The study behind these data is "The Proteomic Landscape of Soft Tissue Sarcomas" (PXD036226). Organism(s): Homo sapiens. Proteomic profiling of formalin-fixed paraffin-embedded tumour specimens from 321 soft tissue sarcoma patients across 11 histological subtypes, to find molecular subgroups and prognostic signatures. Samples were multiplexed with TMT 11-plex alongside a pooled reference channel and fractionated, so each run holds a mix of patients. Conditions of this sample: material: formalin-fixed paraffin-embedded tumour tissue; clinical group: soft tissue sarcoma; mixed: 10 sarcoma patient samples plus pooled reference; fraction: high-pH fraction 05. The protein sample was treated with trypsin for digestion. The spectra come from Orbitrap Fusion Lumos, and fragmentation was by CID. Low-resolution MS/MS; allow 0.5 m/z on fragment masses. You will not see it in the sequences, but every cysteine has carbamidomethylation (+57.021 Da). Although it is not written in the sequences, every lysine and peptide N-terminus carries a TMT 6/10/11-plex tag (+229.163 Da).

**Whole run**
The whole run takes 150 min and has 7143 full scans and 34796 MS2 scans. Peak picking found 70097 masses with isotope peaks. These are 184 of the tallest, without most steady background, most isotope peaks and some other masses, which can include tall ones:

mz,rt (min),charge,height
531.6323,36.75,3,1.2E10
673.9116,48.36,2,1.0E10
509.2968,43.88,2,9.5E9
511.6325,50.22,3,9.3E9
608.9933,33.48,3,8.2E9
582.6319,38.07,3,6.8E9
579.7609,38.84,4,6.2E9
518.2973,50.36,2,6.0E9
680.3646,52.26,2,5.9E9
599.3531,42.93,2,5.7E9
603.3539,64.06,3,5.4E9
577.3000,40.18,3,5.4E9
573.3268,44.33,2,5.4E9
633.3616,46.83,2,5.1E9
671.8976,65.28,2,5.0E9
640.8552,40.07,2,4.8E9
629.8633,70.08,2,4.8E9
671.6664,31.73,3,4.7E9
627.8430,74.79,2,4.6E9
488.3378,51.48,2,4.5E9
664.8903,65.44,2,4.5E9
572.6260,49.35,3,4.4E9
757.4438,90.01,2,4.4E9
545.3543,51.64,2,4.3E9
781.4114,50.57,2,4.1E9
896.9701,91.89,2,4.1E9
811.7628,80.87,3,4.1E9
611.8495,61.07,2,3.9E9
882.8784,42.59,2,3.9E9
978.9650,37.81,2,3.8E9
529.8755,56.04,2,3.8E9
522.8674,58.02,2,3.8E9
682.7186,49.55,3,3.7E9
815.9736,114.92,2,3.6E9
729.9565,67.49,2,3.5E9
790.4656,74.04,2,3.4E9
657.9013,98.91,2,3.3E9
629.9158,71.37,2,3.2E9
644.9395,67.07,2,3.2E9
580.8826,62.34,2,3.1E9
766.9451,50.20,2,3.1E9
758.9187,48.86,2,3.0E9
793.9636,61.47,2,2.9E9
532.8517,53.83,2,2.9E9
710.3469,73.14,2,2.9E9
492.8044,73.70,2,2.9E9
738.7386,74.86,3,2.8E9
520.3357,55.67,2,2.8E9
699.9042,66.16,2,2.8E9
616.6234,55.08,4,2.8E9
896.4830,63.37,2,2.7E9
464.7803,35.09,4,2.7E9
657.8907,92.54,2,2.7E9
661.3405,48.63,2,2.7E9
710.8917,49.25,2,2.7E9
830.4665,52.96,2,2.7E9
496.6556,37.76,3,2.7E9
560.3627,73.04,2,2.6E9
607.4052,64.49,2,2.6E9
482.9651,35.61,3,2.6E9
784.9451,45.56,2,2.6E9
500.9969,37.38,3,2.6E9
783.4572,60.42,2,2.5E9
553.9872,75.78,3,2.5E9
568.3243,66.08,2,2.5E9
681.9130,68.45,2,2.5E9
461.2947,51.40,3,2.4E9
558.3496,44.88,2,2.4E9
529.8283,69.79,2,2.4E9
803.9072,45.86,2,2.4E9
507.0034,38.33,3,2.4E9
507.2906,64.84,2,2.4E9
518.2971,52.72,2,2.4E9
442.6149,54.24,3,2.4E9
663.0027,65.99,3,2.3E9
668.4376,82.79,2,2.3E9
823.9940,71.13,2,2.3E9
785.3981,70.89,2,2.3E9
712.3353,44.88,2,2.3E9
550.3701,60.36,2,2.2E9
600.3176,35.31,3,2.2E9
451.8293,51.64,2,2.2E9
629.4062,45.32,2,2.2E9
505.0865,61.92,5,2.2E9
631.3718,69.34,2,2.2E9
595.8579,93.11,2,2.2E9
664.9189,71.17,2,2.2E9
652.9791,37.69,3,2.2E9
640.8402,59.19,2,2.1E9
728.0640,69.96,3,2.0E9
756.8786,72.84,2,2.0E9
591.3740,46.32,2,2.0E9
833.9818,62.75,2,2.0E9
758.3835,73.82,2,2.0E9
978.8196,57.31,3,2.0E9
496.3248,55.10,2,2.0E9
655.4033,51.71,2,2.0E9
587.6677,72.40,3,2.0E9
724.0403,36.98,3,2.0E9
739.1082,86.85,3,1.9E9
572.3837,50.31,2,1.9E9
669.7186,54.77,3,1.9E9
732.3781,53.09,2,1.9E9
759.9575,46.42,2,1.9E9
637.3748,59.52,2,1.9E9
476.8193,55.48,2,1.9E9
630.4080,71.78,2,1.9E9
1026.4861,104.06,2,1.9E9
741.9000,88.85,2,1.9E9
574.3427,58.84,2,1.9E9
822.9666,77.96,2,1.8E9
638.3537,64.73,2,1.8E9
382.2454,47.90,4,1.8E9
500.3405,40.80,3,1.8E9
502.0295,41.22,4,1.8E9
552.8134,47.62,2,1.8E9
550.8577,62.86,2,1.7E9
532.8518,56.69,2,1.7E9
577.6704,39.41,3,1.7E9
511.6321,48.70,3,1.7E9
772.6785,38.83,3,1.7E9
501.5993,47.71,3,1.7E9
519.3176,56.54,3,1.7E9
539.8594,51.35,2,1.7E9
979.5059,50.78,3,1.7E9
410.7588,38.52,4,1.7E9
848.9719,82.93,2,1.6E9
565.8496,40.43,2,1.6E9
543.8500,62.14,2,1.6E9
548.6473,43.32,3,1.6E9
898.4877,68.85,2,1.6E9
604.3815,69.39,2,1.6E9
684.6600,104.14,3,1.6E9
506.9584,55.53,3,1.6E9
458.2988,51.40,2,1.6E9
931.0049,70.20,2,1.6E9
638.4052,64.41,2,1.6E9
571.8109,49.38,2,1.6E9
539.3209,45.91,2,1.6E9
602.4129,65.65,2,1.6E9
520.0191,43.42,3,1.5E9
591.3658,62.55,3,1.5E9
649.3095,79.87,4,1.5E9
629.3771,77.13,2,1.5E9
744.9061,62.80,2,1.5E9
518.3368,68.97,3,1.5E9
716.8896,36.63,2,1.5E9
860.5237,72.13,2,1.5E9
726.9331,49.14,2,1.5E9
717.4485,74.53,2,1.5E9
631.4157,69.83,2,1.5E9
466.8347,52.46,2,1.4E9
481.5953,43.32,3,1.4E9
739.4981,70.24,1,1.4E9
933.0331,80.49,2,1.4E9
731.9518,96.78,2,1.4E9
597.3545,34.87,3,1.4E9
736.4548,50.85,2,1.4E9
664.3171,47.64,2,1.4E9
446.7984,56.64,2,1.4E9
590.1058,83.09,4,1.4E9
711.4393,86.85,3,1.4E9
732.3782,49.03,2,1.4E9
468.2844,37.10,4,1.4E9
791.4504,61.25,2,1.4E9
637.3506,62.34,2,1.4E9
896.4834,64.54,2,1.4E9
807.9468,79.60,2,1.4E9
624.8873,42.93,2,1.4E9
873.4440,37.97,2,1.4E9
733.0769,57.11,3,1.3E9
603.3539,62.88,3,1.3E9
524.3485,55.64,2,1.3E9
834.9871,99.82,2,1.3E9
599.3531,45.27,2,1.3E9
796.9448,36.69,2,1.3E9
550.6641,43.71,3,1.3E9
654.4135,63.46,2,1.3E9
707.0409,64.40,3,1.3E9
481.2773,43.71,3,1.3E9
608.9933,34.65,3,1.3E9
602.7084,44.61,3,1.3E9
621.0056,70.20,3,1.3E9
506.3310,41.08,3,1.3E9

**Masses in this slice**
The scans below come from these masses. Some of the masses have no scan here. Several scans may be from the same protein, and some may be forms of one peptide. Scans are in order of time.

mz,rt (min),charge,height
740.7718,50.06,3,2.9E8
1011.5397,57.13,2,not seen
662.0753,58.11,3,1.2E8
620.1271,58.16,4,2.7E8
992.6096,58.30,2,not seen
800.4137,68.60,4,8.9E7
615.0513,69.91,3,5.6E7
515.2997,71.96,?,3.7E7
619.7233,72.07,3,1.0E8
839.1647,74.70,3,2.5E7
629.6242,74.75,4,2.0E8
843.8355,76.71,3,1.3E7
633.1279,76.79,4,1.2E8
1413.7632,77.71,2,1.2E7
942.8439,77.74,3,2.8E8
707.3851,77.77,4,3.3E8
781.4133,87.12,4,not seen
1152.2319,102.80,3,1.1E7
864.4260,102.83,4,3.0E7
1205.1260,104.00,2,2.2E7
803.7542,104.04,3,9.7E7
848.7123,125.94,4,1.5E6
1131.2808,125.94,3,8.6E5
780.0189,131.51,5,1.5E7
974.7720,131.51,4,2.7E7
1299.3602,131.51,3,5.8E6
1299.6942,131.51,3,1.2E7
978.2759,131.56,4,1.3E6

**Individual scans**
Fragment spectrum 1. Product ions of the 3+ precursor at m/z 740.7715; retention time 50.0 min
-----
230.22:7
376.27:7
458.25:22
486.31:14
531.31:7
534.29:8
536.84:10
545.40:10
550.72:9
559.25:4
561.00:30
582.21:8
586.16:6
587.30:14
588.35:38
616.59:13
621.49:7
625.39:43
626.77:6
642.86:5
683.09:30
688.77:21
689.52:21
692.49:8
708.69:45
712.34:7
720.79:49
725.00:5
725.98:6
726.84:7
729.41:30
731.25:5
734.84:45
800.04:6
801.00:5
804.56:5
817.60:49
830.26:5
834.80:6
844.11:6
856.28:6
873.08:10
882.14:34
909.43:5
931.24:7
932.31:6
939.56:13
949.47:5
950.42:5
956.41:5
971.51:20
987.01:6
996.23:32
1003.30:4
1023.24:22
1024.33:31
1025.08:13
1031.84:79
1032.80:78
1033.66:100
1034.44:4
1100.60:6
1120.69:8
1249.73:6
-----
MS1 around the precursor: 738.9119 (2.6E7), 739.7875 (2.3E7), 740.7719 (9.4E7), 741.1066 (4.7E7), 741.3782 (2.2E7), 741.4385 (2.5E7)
Peak labels: no ion series assigned
Best hit: none found

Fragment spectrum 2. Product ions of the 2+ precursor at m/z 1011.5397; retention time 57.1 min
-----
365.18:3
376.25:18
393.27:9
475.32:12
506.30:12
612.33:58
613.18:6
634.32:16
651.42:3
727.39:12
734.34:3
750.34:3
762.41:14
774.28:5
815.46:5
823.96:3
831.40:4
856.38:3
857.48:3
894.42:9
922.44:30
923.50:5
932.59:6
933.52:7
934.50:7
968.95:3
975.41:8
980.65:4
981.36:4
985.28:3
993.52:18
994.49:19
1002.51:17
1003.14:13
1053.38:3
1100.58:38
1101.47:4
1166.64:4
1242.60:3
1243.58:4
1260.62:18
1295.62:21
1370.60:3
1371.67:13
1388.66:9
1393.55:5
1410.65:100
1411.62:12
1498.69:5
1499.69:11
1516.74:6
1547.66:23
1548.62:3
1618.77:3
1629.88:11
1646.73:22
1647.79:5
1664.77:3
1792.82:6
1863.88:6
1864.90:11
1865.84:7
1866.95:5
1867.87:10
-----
Peak labels: 365.18 -> a1, 376.25 -> y1, 393.27 -> b1, 475.32 -> y2, 506.30 -> b2, 612.33 -> y3, 613.18 -> y3 iso1, 634.32 -> b3, 727.39 -> y4, 734.34 -> a4, 762.41 -> b4, 823.96 -> b11++, 856.38 -> y5, 894.42 -> a5, 922.44 -> b5, 923.50 -> b5 iso1, 1100.58 -> y7, 1101.47 -> y7 iso1, 1166.64 -> b7, 1242.60 -> y8-H2O, 1243.58 -> y8-NH3, 1260.62 -> y8, 1295.62 -> b8, 1370.60 -> y9-H2O, 1371.67 -> y9-NH3, 1388.66 -> y9, 1393.55 -> b9-NH3, 1410.65 -> b9, 1411.62 -> b9 iso1, 1498.69 -> y10-H2O, 1499.69 -> y10-NH3, 1516.74 -> y10, 1547.66 -> b10, 1548.62 -> b10 iso1, 1618.77 -> a11, 1629.88 -> y11, 1646.73 -> b11, 1647.79 -> b11 iso1
Best hit: YLQQCPFEDHVK - 99%
Source protein: Albumin (ALB, P02768)

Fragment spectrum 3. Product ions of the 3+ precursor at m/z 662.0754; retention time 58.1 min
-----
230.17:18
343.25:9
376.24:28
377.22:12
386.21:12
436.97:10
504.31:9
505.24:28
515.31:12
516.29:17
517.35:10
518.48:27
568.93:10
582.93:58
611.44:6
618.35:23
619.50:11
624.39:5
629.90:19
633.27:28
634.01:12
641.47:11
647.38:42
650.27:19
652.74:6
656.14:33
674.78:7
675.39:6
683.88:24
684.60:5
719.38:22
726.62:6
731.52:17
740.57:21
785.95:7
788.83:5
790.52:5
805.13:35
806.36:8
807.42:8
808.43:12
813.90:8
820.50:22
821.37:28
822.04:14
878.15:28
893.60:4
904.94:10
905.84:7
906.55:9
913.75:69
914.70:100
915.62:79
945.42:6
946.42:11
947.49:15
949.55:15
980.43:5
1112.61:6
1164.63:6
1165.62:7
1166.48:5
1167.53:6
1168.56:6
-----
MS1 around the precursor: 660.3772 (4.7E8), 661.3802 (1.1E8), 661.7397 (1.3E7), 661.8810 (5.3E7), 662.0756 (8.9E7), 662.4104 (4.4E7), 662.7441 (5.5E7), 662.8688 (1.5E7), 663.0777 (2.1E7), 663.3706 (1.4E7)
Peak labels: 343.25 -> b1, 376.24 -> y1, 386.21 -> a2 or b3++, 436.97 -> b4++, 505.24 -> y2, 518.48 -> b5++, 582.93 -> b6++, 618.35 -> y3, 619.50 -> y3 iso1, 624.39 -> b7-H2O++, 633.27 -> b7++, 656.14 -> parent-H2O+++, 674.78 -> b8-H2O++, 683.88 -> b8++, 719.38 -> y4, 731.52 -> b9-H2O++, 740.57 -> b9++, 785.95 -> y9++, 805.13 -> b10++, 820.50 -> y5, 821.37 -> y10++, 949.55 -> y6, 1112.61 -> y7, 1164.63 -> b6
Best hit: LAKTYETTLEK - 99%
Source protein: Albumin (ALB, P02768)

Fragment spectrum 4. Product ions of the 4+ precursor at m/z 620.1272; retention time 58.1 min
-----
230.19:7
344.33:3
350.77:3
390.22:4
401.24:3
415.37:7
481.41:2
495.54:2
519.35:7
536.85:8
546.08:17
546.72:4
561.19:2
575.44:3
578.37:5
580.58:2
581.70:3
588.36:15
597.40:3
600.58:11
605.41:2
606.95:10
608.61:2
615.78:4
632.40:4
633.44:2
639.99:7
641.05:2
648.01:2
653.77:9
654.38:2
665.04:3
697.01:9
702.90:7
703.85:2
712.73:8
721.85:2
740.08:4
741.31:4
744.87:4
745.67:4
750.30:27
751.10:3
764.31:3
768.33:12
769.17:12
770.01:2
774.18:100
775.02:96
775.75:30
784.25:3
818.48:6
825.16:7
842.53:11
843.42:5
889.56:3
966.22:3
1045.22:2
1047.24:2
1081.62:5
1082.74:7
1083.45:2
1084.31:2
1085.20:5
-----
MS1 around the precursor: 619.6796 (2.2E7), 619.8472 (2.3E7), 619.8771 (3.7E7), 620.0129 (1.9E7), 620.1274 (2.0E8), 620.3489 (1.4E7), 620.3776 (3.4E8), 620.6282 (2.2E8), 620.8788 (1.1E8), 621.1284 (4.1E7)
Peak labels: 350.77 -> b2++, 415.37 -> b3++, 519.35 -> y2, 546.08 -> b7+++, 575.44 -> b5++, 600.58 -> y6++, 632.40 -> y3, 633.44 -> y3 iso1, 639.99 -> b6++, 653.77 -> b10+++, 665.04 -> y7++, 712.73 -> y11+++, 744.87 -> y8++, 818.48 -> b7++, 825.16 -> y9++, 842.53 -> y5, 843.42 -> y5 iso1, 889.56 -> y10++
Best hit: LKECCEKPLLE(+14.02)K - 90%
Source protein: Albumin (ALB, P02768)

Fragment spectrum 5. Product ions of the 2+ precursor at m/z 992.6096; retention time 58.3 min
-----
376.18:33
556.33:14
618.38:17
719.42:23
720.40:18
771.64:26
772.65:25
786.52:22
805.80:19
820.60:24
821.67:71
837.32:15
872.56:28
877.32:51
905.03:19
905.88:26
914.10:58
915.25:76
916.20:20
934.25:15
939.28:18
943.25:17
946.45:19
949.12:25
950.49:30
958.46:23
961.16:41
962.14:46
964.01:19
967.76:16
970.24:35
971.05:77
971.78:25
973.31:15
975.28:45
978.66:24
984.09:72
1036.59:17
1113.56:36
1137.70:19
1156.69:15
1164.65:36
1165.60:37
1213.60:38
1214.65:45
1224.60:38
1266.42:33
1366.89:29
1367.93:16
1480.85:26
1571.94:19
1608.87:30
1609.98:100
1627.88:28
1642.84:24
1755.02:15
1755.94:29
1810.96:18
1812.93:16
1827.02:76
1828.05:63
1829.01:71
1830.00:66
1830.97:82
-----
Same neutral mass as scan 3, in a different charge state and at about the same time. Shared peaks include that scan's b6, y1, y3, y4, y5 and y10++.
Peak labels: 376.18 -> y1, 618.38 -> y3, 719.42 -> y4, 771.64 -> b3, 820.60 -> y5, 821.67 -> y10++, 872.56 -> b4, 1164.65 -> b6, 1213.60 -> y8, 1366.89 -> b8, 1367.93 -> b8 iso1, 1608.87 -> b10
Best hit: LAKTYETTLEK - 99%
Source protein: Albumin (ALB, P02768)

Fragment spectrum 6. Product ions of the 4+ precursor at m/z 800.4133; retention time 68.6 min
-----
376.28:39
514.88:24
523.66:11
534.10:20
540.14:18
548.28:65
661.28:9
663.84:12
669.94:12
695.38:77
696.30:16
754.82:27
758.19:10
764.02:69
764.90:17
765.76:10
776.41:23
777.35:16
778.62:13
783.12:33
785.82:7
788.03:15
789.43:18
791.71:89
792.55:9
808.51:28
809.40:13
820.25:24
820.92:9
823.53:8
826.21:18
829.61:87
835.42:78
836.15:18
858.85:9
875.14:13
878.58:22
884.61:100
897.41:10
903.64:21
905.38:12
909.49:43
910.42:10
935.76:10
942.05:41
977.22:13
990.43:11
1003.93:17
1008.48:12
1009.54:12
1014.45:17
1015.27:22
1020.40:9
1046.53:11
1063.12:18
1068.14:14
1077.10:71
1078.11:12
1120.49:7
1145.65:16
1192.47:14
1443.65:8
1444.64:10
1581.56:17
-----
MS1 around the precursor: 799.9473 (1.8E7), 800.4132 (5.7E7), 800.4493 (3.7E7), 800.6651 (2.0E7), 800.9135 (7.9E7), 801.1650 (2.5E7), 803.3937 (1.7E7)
Peak labels: no ion series assigned
Best hit: no peptide assigned

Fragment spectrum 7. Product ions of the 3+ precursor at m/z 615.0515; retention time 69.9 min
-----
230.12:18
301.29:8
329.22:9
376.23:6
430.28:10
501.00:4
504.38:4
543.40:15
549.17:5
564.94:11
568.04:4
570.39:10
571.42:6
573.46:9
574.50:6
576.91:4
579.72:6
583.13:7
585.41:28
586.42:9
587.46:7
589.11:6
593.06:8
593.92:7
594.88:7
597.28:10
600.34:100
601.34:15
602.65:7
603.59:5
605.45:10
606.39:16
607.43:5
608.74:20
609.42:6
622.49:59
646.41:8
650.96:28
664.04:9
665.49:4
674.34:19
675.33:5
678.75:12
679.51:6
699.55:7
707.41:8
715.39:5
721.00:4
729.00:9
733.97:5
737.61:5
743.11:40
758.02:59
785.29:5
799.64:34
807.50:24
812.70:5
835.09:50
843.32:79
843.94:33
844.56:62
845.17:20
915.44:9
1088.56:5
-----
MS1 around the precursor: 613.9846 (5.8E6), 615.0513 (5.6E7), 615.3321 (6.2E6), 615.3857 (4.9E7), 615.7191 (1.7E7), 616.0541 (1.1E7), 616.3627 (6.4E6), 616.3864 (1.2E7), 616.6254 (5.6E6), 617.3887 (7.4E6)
Peak labels: 301.29 -> a1, 329.22 -> b1, 430.28 -> b2, 543.40 -> b3, 564.94 -> b6++, 585.41 -> y8++, 600.34 -> y5, 601.34 -> y5 iso1, 622.49 -> b7++, 646.41 -> a4, 650.96 -> y9++, 674.34 -> b4, 675.33 -> b4 iso1, 678.75 -> b8++, 707.41 -> y10++, 715.39 -> y6, 743.11 -> b9++, 758.02 -> y11++, 799.64 -> b10++, 835.09 -> b11++
Best hit: VTIMPKDIQLAR - 99%
Source protein: Histone H3.3 (H3-3A, P84243) (or a close relative)

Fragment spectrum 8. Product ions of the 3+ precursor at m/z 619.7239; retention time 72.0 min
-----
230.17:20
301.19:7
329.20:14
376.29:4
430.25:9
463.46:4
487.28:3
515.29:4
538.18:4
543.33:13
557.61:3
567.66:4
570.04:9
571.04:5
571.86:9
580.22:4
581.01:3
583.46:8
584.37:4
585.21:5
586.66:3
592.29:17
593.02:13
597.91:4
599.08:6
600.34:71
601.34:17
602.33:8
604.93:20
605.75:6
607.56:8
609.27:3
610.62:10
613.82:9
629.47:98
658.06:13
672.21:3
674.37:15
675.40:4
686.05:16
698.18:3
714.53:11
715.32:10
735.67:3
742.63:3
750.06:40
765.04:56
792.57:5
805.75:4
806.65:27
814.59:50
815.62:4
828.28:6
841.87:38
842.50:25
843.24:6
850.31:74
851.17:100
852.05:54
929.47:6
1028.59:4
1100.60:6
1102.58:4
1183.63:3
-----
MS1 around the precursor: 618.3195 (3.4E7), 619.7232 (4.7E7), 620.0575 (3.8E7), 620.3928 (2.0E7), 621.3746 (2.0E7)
Peak labels: no ion series assigned
Best hit: unknown

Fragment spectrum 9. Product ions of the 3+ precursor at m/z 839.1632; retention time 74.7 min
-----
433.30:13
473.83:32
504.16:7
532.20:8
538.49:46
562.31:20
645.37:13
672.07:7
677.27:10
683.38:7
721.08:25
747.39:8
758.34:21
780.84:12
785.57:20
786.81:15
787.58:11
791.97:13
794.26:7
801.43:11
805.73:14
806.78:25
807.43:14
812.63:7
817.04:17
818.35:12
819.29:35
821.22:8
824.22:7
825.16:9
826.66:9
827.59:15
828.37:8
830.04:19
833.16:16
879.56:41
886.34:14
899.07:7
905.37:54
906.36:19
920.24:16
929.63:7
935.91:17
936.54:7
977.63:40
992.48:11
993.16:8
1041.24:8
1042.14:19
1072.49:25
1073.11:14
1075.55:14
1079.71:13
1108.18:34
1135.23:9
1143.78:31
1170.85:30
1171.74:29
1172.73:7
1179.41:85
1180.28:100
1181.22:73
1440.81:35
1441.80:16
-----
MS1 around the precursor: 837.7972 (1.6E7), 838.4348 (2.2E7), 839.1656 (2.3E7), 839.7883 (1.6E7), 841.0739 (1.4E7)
Peak labels: 433.30 -> y2, 473.83 -> y6++, 504.16 -> a3, 532.20 -> b3, 538.49 -> y7++, 562.31 -> y3, 645.37 -> b4, 677.27 -> y4, 721.08 -> b9++, 758.34 -> b5, 785.57 -> b10++, 879.56 -> y11++, 920.24 -> b12++, 929.63 -> y6-NH3, 935.91 -> y12++, 977.63 -> b13++, 992.48 -> y13++, 1042.14 -> b14++, 1072.49 -> y14++, 1075.55 -> y7, 1108.18 -> y15++, 1440.81 -> b9, 1441.80 -> b9 iso1
Best hit: AACLLPKLDELRDEGK - 99%
Source protein: Albumin (ALB, P02768)

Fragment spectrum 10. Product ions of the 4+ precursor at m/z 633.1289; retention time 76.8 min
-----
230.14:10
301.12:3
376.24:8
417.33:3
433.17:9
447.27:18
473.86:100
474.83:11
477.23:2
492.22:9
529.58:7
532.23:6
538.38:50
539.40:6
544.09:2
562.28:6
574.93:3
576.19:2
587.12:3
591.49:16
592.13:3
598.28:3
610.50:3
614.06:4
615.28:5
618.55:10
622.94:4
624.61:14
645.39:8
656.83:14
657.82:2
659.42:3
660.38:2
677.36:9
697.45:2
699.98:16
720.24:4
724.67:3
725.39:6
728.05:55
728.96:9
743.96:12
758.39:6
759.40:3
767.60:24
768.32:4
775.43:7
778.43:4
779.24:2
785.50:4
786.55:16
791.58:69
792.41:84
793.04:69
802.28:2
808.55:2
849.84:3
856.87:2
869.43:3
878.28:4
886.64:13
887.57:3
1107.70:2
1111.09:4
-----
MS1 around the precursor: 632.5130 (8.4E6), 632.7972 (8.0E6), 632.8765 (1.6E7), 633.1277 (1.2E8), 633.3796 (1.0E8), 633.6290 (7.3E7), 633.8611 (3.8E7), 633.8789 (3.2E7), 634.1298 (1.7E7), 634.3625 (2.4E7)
Peak labels: no ion series assigned
Best hit: no peptide assigned

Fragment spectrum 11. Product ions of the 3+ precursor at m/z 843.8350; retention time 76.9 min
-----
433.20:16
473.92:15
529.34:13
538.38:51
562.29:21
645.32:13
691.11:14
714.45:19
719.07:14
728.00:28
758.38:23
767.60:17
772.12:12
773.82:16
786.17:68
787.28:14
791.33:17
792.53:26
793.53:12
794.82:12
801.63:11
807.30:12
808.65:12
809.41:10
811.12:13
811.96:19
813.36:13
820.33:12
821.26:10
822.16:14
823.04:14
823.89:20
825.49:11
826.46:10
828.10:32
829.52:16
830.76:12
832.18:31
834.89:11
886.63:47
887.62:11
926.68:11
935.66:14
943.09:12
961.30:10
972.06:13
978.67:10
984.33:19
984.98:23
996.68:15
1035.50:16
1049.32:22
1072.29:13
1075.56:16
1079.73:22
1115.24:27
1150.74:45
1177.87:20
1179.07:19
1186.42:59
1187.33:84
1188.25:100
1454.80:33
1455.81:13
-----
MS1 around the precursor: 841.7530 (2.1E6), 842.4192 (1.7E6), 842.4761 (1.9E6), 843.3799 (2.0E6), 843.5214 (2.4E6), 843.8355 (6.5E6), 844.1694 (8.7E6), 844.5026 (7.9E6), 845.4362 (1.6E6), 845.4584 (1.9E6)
Peak labels: no ion series assigned
Best hit: no reliable match

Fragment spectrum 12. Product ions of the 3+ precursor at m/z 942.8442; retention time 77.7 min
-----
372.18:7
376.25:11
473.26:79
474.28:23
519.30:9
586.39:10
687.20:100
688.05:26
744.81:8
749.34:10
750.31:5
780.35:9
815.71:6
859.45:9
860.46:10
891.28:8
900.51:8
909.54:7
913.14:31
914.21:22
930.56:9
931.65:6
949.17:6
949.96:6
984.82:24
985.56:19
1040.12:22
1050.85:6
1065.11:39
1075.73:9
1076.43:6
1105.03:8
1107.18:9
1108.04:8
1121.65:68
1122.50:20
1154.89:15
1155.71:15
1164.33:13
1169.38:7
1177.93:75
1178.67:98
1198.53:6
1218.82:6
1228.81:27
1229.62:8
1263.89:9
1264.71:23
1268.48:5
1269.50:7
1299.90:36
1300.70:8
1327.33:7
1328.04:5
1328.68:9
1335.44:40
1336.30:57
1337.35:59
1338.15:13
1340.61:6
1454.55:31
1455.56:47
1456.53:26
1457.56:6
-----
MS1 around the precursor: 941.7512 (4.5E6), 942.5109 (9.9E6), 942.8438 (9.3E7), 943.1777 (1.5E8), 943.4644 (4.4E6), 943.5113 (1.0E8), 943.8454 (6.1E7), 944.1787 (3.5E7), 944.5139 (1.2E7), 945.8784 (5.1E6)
Peak labels: no ion series assigned
Best hit: unidentified

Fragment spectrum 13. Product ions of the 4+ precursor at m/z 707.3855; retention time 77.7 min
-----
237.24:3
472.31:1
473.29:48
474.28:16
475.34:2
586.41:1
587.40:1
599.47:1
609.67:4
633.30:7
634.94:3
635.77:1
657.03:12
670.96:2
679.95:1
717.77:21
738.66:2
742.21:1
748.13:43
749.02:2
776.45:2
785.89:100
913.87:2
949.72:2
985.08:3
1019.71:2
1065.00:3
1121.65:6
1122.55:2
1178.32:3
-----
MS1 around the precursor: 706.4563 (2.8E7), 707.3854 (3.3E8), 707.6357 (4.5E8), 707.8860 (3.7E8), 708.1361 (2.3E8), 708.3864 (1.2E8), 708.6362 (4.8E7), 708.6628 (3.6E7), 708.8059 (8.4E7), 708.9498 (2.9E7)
Peak labels: no ion series assigned
Best hit: unknown

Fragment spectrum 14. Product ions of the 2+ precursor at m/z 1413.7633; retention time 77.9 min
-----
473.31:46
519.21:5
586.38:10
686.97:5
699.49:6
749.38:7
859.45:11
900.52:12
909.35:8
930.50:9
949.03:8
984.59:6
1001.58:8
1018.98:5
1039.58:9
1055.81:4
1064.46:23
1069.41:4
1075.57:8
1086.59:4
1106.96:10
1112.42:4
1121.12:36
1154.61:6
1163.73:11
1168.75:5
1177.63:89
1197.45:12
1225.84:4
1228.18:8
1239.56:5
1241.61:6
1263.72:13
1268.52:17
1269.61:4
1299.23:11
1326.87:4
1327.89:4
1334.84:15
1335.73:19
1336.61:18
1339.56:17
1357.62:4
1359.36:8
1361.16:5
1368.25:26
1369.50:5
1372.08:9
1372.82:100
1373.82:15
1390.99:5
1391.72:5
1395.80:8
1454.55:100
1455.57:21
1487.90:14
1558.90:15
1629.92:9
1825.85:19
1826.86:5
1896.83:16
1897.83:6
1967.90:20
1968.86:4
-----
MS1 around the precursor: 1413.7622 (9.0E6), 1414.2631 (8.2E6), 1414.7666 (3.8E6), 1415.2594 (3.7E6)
Peak labels: no ion series assigned
Best hit: unassigned

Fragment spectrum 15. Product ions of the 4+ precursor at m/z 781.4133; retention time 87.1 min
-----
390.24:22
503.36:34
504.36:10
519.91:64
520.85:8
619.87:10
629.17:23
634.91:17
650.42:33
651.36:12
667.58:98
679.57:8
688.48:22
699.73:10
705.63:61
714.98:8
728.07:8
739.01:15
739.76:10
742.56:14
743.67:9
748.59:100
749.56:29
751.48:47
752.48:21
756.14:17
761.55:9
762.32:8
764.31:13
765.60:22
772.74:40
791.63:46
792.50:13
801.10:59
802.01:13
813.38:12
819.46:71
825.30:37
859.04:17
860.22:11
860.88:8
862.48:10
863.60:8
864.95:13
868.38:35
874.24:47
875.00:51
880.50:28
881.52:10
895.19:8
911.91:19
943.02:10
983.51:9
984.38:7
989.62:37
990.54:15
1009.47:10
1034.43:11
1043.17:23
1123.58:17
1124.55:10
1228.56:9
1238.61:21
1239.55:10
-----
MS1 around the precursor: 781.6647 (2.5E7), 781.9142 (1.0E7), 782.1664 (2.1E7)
Peak labels: no ion series assigned
Best hit: no confident match

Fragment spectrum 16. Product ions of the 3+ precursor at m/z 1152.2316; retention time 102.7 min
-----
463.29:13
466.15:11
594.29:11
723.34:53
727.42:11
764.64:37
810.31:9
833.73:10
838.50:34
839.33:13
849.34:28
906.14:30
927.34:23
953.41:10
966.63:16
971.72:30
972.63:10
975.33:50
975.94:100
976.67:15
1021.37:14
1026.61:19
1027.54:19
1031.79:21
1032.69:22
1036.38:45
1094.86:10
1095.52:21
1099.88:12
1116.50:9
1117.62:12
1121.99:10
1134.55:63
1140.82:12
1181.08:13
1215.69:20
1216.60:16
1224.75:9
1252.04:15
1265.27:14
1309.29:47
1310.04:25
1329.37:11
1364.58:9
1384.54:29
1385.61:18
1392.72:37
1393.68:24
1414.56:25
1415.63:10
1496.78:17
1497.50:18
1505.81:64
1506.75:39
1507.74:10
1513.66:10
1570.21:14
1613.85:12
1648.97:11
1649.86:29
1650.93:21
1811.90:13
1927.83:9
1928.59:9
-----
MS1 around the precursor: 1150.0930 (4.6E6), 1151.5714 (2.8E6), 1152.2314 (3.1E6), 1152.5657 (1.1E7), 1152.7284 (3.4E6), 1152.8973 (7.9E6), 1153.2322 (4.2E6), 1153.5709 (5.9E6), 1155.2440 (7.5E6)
Peak labels: 463.29 -> y2, 727.42 -> b4, 764.64 -> y12++, 838.50 -> y5, 839.33 -> y5 iso1, 906.14 -> y15++, 927.34 -> b6, 971.72 -> y16++, 975.33 -> y6, 1021.37 -> b16++, 1026.61 -> b7, 1036.38 -> y17++, 1117.62 -> y8, 1309.29 -> b22++, 1329.37 -> y22++, 1364.58 -> y23++, 1384.54 -> b10, 1385.61 -> b10 iso1, 1414.56 -> y11, 1415.63 -> y11 iso1, 1496.78 -> b25++, 1513.66 -> b11, 1570.21 -> y26++, 1927.83 -> b15
Best hit: SHCIAEVENDEMPADLPSLAADFVESK, carrying a sodium ion in place of a proton (+21.982 Da) at an undetermined site - 90%
Source protein: Albumin (ALB, P02768)

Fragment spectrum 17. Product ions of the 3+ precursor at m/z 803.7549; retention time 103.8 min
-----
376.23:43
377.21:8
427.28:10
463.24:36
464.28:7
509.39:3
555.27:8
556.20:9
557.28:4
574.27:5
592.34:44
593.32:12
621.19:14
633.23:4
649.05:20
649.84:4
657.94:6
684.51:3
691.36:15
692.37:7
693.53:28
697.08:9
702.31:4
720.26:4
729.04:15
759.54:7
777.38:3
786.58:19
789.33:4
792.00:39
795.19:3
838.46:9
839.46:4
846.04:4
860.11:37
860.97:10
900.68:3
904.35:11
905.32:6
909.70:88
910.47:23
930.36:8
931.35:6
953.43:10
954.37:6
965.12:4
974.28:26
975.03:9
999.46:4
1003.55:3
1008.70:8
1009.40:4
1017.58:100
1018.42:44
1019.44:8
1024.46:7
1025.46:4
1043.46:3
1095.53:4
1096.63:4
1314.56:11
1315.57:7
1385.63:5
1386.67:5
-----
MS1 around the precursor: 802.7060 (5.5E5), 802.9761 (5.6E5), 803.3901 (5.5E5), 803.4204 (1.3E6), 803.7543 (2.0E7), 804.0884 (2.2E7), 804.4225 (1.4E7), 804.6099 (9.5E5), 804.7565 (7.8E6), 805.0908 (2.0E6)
Compared with scan 16, this peptide measures about 1045.43 Da lighter. Recurring here: scan 16's y2 and y5. Moved by the same mass, divided by the ion's charge: scan 16's b22++ to 786.58 (b13++ here), b25++ to 974.28 (b16++ here).
Peak labels: 376.23 -> y1, 377.21 -> y1 iso1, 463.24 -> y2, 464.28 -> y2 iso1, 574.27 -> y3-H2O, 592.34 -> y3, 593.32 -> y3 iso1, 621.19 -> b3, 657.94 -> b10++, 691.36 -> y4, 692.37 -> y4 iso1, 693.53 -> b11++, 697.08 -> y11++, 729.04 -> b12++, 777.38 -> b13-H2O++, 786.58 -> b13++, 789.33 -> b5, 838.46 -> y5, 839.46 -> y5 iso1, 860.11 -> b14++, 904.35 -> b6, 905.32 -> b6 iso1, 909.70 -> b15++, 953.43 -> y6, 954.37 -> y6 iso1, 974.28 -> b16++, 999.46 -> b7-H2O, 1008.70 -> b17-H2O++, 1017.58 -> b17++, 1024.46 -> y7, 1025.46 -> y7 iso1, 1095.53 -> y8, 1314.56 -> b10, 1315.57 -> b10 iso1, 1385.63 -> b11, 1386.67 -> b11 iso1
Best hit: DEM(+15.99)PADLPSLAADFVESK - 95%
Source protein: Albumin (ALB, P02768)

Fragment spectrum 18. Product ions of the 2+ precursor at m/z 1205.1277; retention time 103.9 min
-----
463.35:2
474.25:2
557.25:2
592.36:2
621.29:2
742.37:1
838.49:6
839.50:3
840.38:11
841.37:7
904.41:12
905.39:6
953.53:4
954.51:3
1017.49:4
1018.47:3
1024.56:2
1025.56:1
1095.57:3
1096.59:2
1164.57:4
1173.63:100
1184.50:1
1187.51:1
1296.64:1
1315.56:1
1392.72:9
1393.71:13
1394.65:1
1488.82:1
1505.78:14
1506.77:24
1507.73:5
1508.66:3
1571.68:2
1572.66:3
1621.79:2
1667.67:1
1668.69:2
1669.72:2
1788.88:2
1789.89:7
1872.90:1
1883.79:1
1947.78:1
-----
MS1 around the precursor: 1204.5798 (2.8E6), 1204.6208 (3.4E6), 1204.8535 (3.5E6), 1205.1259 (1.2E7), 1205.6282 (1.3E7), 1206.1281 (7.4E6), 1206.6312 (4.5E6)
The same neutral mass as scan 17, at another charge and at about the same time. Shared peaks include scan 17's b3, b6, y2, y3, y5, y6, y7 and y8.
Peak labels: 463.35 -> y2, 474.25 -> b2, 592.36 -> y3, 621.29 -> b3, 838.49 -> y5, 839.50 -> y5 iso1, 904.41 -> b6, 905.39 -> b6 iso1, 953.53 -> y6, 954.51 -> y6 iso1, 1017.49 -> b7, 1018.47 -> b7 iso1, 1024.56 -> y7, 1025.56 -> y7 iso1, 1095.57 -> y8, 1173.63 -> a9, 1296.64 -> b10-H2O, 1392.72 -> y11, 1488.82 -> y12-NH3, 1505.78 -> y12, 1571.68 -> b13, 1788.88 -> y15, 1789.89 -> a15
Best hit: DEM(+15.99)PADLPSLAADFVESK - 98%
Source protein: Albumin (ALB, P02768)

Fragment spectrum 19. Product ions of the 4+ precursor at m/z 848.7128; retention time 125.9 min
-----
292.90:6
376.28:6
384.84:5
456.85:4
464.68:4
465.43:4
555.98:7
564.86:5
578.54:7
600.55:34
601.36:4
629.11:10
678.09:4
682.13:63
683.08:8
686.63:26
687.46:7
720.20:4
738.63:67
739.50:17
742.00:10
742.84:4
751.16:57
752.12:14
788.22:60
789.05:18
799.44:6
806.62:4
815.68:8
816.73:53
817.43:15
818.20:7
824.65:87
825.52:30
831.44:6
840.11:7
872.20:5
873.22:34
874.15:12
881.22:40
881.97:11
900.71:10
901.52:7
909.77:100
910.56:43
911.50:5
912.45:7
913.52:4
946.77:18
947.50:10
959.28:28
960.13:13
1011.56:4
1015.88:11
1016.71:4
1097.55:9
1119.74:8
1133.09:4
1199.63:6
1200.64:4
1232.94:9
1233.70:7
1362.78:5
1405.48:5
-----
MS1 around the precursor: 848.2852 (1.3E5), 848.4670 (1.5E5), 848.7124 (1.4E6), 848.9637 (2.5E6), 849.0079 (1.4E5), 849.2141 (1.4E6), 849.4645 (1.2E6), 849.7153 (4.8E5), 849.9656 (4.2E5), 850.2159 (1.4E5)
Peak labels: 376.28 -> y1, 384.84 -> y5++, 578.54 -> y8++, 600.55 -> b10++, 629.11 -> y9++, 682.13 -> b11++, 686.63 -> y10++, 738.63 -> b12++, 751.16 -> y11++, 788.22 -> b13++, 816.73 -> b14++, 824.65 -> y12++, 873.22 -> b15++, 881.22 -> y13++, 900.71 -> y14-H2O++, 909.77 -> y14++, 912.45 -> b7, 913.52 -> b7 iso1, 946.77 -> b16++, 959.28 -> y15++, 1015.88 -> y16++, 1097.55 -> y17++, 1199.63 -> b10, 1200.64 -> b10 iso1, 1232.94 -> b21++, 1362.78 -> b11
Best hit: IGALQEASEAYLVGLFEDTNLCAIHAK - 99%
Source protein: Histone H3.3 (H3-3A, P84243)

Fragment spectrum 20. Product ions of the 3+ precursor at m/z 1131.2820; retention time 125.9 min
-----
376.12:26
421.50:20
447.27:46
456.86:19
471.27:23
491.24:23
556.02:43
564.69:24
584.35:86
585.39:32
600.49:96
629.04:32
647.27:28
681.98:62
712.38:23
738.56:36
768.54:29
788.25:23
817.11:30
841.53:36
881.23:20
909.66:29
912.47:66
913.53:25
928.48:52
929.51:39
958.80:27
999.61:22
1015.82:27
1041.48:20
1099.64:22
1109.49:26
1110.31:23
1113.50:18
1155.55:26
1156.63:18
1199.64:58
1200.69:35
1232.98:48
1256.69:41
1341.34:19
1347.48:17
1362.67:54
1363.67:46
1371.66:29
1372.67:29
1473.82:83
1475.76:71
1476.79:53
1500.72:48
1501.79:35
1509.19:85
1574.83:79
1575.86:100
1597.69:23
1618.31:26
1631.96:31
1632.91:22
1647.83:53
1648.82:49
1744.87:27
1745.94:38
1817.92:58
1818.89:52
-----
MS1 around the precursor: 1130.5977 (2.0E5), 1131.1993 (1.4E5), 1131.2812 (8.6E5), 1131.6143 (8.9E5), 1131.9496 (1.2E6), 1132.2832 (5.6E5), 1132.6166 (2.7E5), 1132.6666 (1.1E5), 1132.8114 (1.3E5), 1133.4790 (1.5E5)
Same neutral mass as scan 19, in a different charge state and at about the same time. The peaks in common include scan 19's b13++, b21++, y1, y9++, y13++, y14++, y15++ and y16++.
Peak labels: 376.12 -> y1, 447.27 -> y2, 456.86 -> b7++, 471.27 -> b3, 584.35 -> y3 or b4, 629.04 -> y9++, 712.38 -> b5, 768.54 -> y5, 788.25 -> b13++, 841.53 -> b6, 881.23 -> y13++, 909.66 -> y14++, 912.47 -> b7, 913.53 -> b7 iso1, 928.48 -> y6, 929.51 -> y6 iso1, 958.80 -> y15++, 999.61 -> b8, 1015.82 -> y16++, 1041.48 -> y7, 1155.55 -> y8, 1156.63 -> y8 iso1, 1199.64 -> b10, 1200.69 -> b10 iso1, 1232.98 -> b21++, 1256.69 -> y9, 1362.67 -> b11, 1363.67 -> b11 iso1, 1371.66 -> y10, 1372.67 -> y10 iso1, 1475.76 -> b12, 1476.79 -> b12 iso1, 1500.72 -> y11, 1501.79 -> y11 iso1, 1509.19 -> b26++, 1574.83 -> b13, 1631.96 -> b14, 1632.91 -> b14 iso1, 1647.83 -> y12, 1648.82 -> y12 iso1, 1744.87 -> b15, 1817.92 -> y14, 1818.89 -> y14 iso1
Best hit: IGALQEASEAYLVGLFEDTNLCAIHAK - 99%
Source protein: Histone H3.3 (H3-3A, P84243)

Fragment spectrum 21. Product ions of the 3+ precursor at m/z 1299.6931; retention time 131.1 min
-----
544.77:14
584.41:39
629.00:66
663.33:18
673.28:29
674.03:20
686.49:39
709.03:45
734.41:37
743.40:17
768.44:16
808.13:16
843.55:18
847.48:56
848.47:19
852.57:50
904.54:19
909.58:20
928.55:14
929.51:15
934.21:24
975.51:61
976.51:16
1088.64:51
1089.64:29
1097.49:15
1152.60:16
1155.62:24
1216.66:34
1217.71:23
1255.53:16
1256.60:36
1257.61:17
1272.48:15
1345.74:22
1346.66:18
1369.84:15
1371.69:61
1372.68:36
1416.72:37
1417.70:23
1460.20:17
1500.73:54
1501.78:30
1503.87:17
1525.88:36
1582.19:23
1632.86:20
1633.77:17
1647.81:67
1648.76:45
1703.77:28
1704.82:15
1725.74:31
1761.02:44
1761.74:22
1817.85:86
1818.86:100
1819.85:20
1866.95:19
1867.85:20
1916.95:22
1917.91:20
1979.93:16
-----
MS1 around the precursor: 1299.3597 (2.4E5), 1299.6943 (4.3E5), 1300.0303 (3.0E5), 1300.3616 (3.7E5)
Peak labels: 544.77 -> b9++, 584.41 -> y3, 629.00 -> y9++, 663.33 -> b4, 686.49 -> y10++, 709.03 -> b12++, 734.41 -> b5, 768.44 -> y5, 847.48 -> b6, 848.47 -> b6 iso1, 852.57 -> b15++, 904.54 -> b7, 909.58 -> y14++, 928.55 -> y6, 934.21 -> b16++, 975.51 -> b8, 976.51 -> b8 iso1, 1088.64 -> b9, 1089.64 -> b9 iso1, 1097.49 -> y17++, 1155.62 -> y8, 1216.66 -> b10, 1217.71 -> b10 iso1, 1256.60 -> y9, 1257.61 -> y9 iso1, 1345.74 -> b11, 1346.66 -> b11 iso1, 1371.69 -> y10, 1372.68 -> y10 iso1, 1416.72 -> b12, 1417.70 -> b12 iso1, 1500.73 -> y11, 1501.78 -> y11 iso1, 1503.87 -> b13, 1582.19 -> y27++, 1632.86 -> b14, 1633.77 -> b14 iso1, 1647.81 -> y12, 1648.76 -> y12 iso1, 1703.77 -> b15, 1704.82 -> b15 iso1, 1725.74 -> b30++, 1761.02 -> b31++ or y13, 1817.85 -> y14, 1818.86 -> y14 iso1, 1866.95 -> b16, 1867.85 -> b16 iso1, 1916.95 -> y15, 1917.91 -> y15 iso1, 1979.93 -> b17
Best hit: FQSAAIGALQEASEAYLVGLFEDTNLCAIHAK isolated at M+1 - 80%
Source protein: Histone H3.3 (H3-3A, P84243), if the peptide is right

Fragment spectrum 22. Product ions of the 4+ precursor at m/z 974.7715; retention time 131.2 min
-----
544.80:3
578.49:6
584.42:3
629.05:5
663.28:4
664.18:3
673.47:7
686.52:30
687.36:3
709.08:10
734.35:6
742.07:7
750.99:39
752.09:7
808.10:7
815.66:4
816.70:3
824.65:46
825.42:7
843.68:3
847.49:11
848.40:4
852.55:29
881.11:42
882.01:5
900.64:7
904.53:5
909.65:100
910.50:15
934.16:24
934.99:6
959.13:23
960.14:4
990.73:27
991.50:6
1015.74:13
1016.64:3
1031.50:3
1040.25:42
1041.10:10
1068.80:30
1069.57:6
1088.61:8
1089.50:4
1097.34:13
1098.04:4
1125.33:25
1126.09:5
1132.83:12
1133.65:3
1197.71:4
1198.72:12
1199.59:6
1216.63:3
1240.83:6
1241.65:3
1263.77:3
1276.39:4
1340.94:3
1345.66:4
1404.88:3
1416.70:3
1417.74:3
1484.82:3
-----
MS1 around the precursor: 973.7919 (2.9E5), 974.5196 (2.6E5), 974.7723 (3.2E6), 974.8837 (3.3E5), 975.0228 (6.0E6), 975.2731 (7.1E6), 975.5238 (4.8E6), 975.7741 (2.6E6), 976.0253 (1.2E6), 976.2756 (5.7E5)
Relative to scan 20, this peptide measures about 504.23 Da heavier. Shared peaks include that scan's y13++, y14++, y15++ and y16++. Shifted by that mass, divided by the ion's charge: that scan's b5 to 1216.63 (b10 here), b6 to 1345.66 (b11 here), b7 to 1416.70 (b12 here), b7++ to 709.08 (b12++ here), b13++ to 1040.25 (b18++ here).
Peak labels: 584.42 -> y3, 663.28 -> b4, 686.52 -> y10++, 709.08 -> b12++, 734.35 -> b5, 750.99 -> y11++, 824.65 -> y12++, 847.49 -> b6, 848.40 -> b6 iso1, 852.55 -> b15++, 881.11 -> y13++, 904.53 -> b7, 909.65 -> y14++, 934.16 -> b16++, 959.13 -> y15++, 990.73 -> b17++, 1015.74 -> y16++, 1040.25 -> b18++, 1068.80 -> b19++, 1088.61 -> b9, 1089.50 -> b9 iso1, 1097.34 -> y17++, 1125.33 -> b20++, 1132.83 -> y18++, 1198.72 -> b21++ or b10-H2O, 1216.63 -> b10, 1240.83 -> y20++, 1276.39 -> y21++, 1340.94 -> y22++, 1345.66 -> b11, 1404.88 -> y23++, 1416.70 -> b12, 1417.74 -> b12 iso1, 1484.82 -> b26++
Best hit: FQSAAIGALQEASEAYLVGLFEDTNLCAIHAK - 99%
Source protein: Histone H3.3 (H3-3A, P84243)

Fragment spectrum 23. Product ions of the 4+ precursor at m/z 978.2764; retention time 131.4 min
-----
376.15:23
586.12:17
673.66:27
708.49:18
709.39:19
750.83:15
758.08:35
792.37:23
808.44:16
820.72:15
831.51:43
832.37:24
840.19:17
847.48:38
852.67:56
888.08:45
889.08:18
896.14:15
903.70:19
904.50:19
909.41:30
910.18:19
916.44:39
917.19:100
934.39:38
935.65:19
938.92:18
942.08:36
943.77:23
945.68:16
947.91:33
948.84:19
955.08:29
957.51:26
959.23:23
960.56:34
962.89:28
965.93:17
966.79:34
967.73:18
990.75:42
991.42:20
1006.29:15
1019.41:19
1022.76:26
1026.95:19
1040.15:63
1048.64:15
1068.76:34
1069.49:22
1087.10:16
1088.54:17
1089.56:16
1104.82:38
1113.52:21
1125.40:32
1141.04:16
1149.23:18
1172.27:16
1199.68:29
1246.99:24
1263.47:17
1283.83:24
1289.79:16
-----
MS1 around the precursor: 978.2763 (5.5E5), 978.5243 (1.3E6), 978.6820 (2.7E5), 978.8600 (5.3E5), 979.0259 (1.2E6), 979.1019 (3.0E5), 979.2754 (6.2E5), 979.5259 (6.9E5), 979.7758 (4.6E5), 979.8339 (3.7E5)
Peak labels: no ion series assigned
Best hit: no peptide assigned

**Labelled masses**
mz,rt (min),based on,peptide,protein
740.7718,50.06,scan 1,no label,-
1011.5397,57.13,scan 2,YLQQCPFEDHVK,ALB
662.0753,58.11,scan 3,LAKTYETTLEK,ALB
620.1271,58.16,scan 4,LKECCEKPLLE(+14.02)K,ALB
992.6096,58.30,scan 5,LAKTYETTLEK,ALB
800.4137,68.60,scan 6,no label,-
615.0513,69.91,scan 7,VTIMPKDIQLAR,H3-3A (or a close relative)
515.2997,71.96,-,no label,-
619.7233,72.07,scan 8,no label,-
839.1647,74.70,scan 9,AACLLPKLDELRDEGK,ALB
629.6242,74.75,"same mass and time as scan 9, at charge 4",AACLLPKLDELRDEGK,ALB
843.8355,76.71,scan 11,no label,-
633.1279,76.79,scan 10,no label,-
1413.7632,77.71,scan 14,no label,-
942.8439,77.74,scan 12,no label,-
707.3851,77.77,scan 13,no label,-
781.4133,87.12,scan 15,no label,-
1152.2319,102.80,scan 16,"SHCIAEVENDEMPADLPSLAADFVESK plus a sodium ion in place of a proton (+21.982 Da), site not determined",ALB
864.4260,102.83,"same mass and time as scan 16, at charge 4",SHCIAEVENDEMPADLPSLAADFVESK + a sodium ion in place of a proton (+21.982 Da) (site open),ALB
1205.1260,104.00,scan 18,DEM(+15.99)PADLPSLAADFVESK,ALB
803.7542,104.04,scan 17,DEM(+15.99)PADLPSLAADFVESK,ALB
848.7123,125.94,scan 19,IGALQEASEAYLVGLFEDTNLCAIHAK,H3-3A
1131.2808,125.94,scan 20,IGALQEASEAYLVGLFEDTNLCAIHAK,H3-3A
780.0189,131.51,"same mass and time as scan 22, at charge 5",FQSAAIGALQEASEAYLVGLFEDTNLCAIHAK,H3-3A
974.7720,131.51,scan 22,FQSAAIGALQEASEAYLVGLFEDTNLCAIHAK,H3-3A
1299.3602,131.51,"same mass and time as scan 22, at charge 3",FQSAAIGALQEASEAYLVGLFEDTNLCAIHAK,H3-3A
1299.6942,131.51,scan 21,FQSAAIGALQEASEAYLVGLFEDTNLCAIHAK isolated at M+1 (uncertain),"H3-3A, if the peptide is right"
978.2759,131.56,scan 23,no label,-

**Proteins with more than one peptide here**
- Scans 2, 3, 4, 5, 9, 16, 17 and 18: 6 peptides of Albumin (ALB, P02768). These scans cover residues 54-65, 199-214, 299-337 and 373-383 of its 609 residues.
- Scans 7, 19, 20 and 22: 3 peptides of Histone H3.3 (H3-3A, P84243). These scans cover residues 85-116 and 118-129 of its 136 residues. 1 of the peptides could also come from a close relative. Scan 21 may belong here too.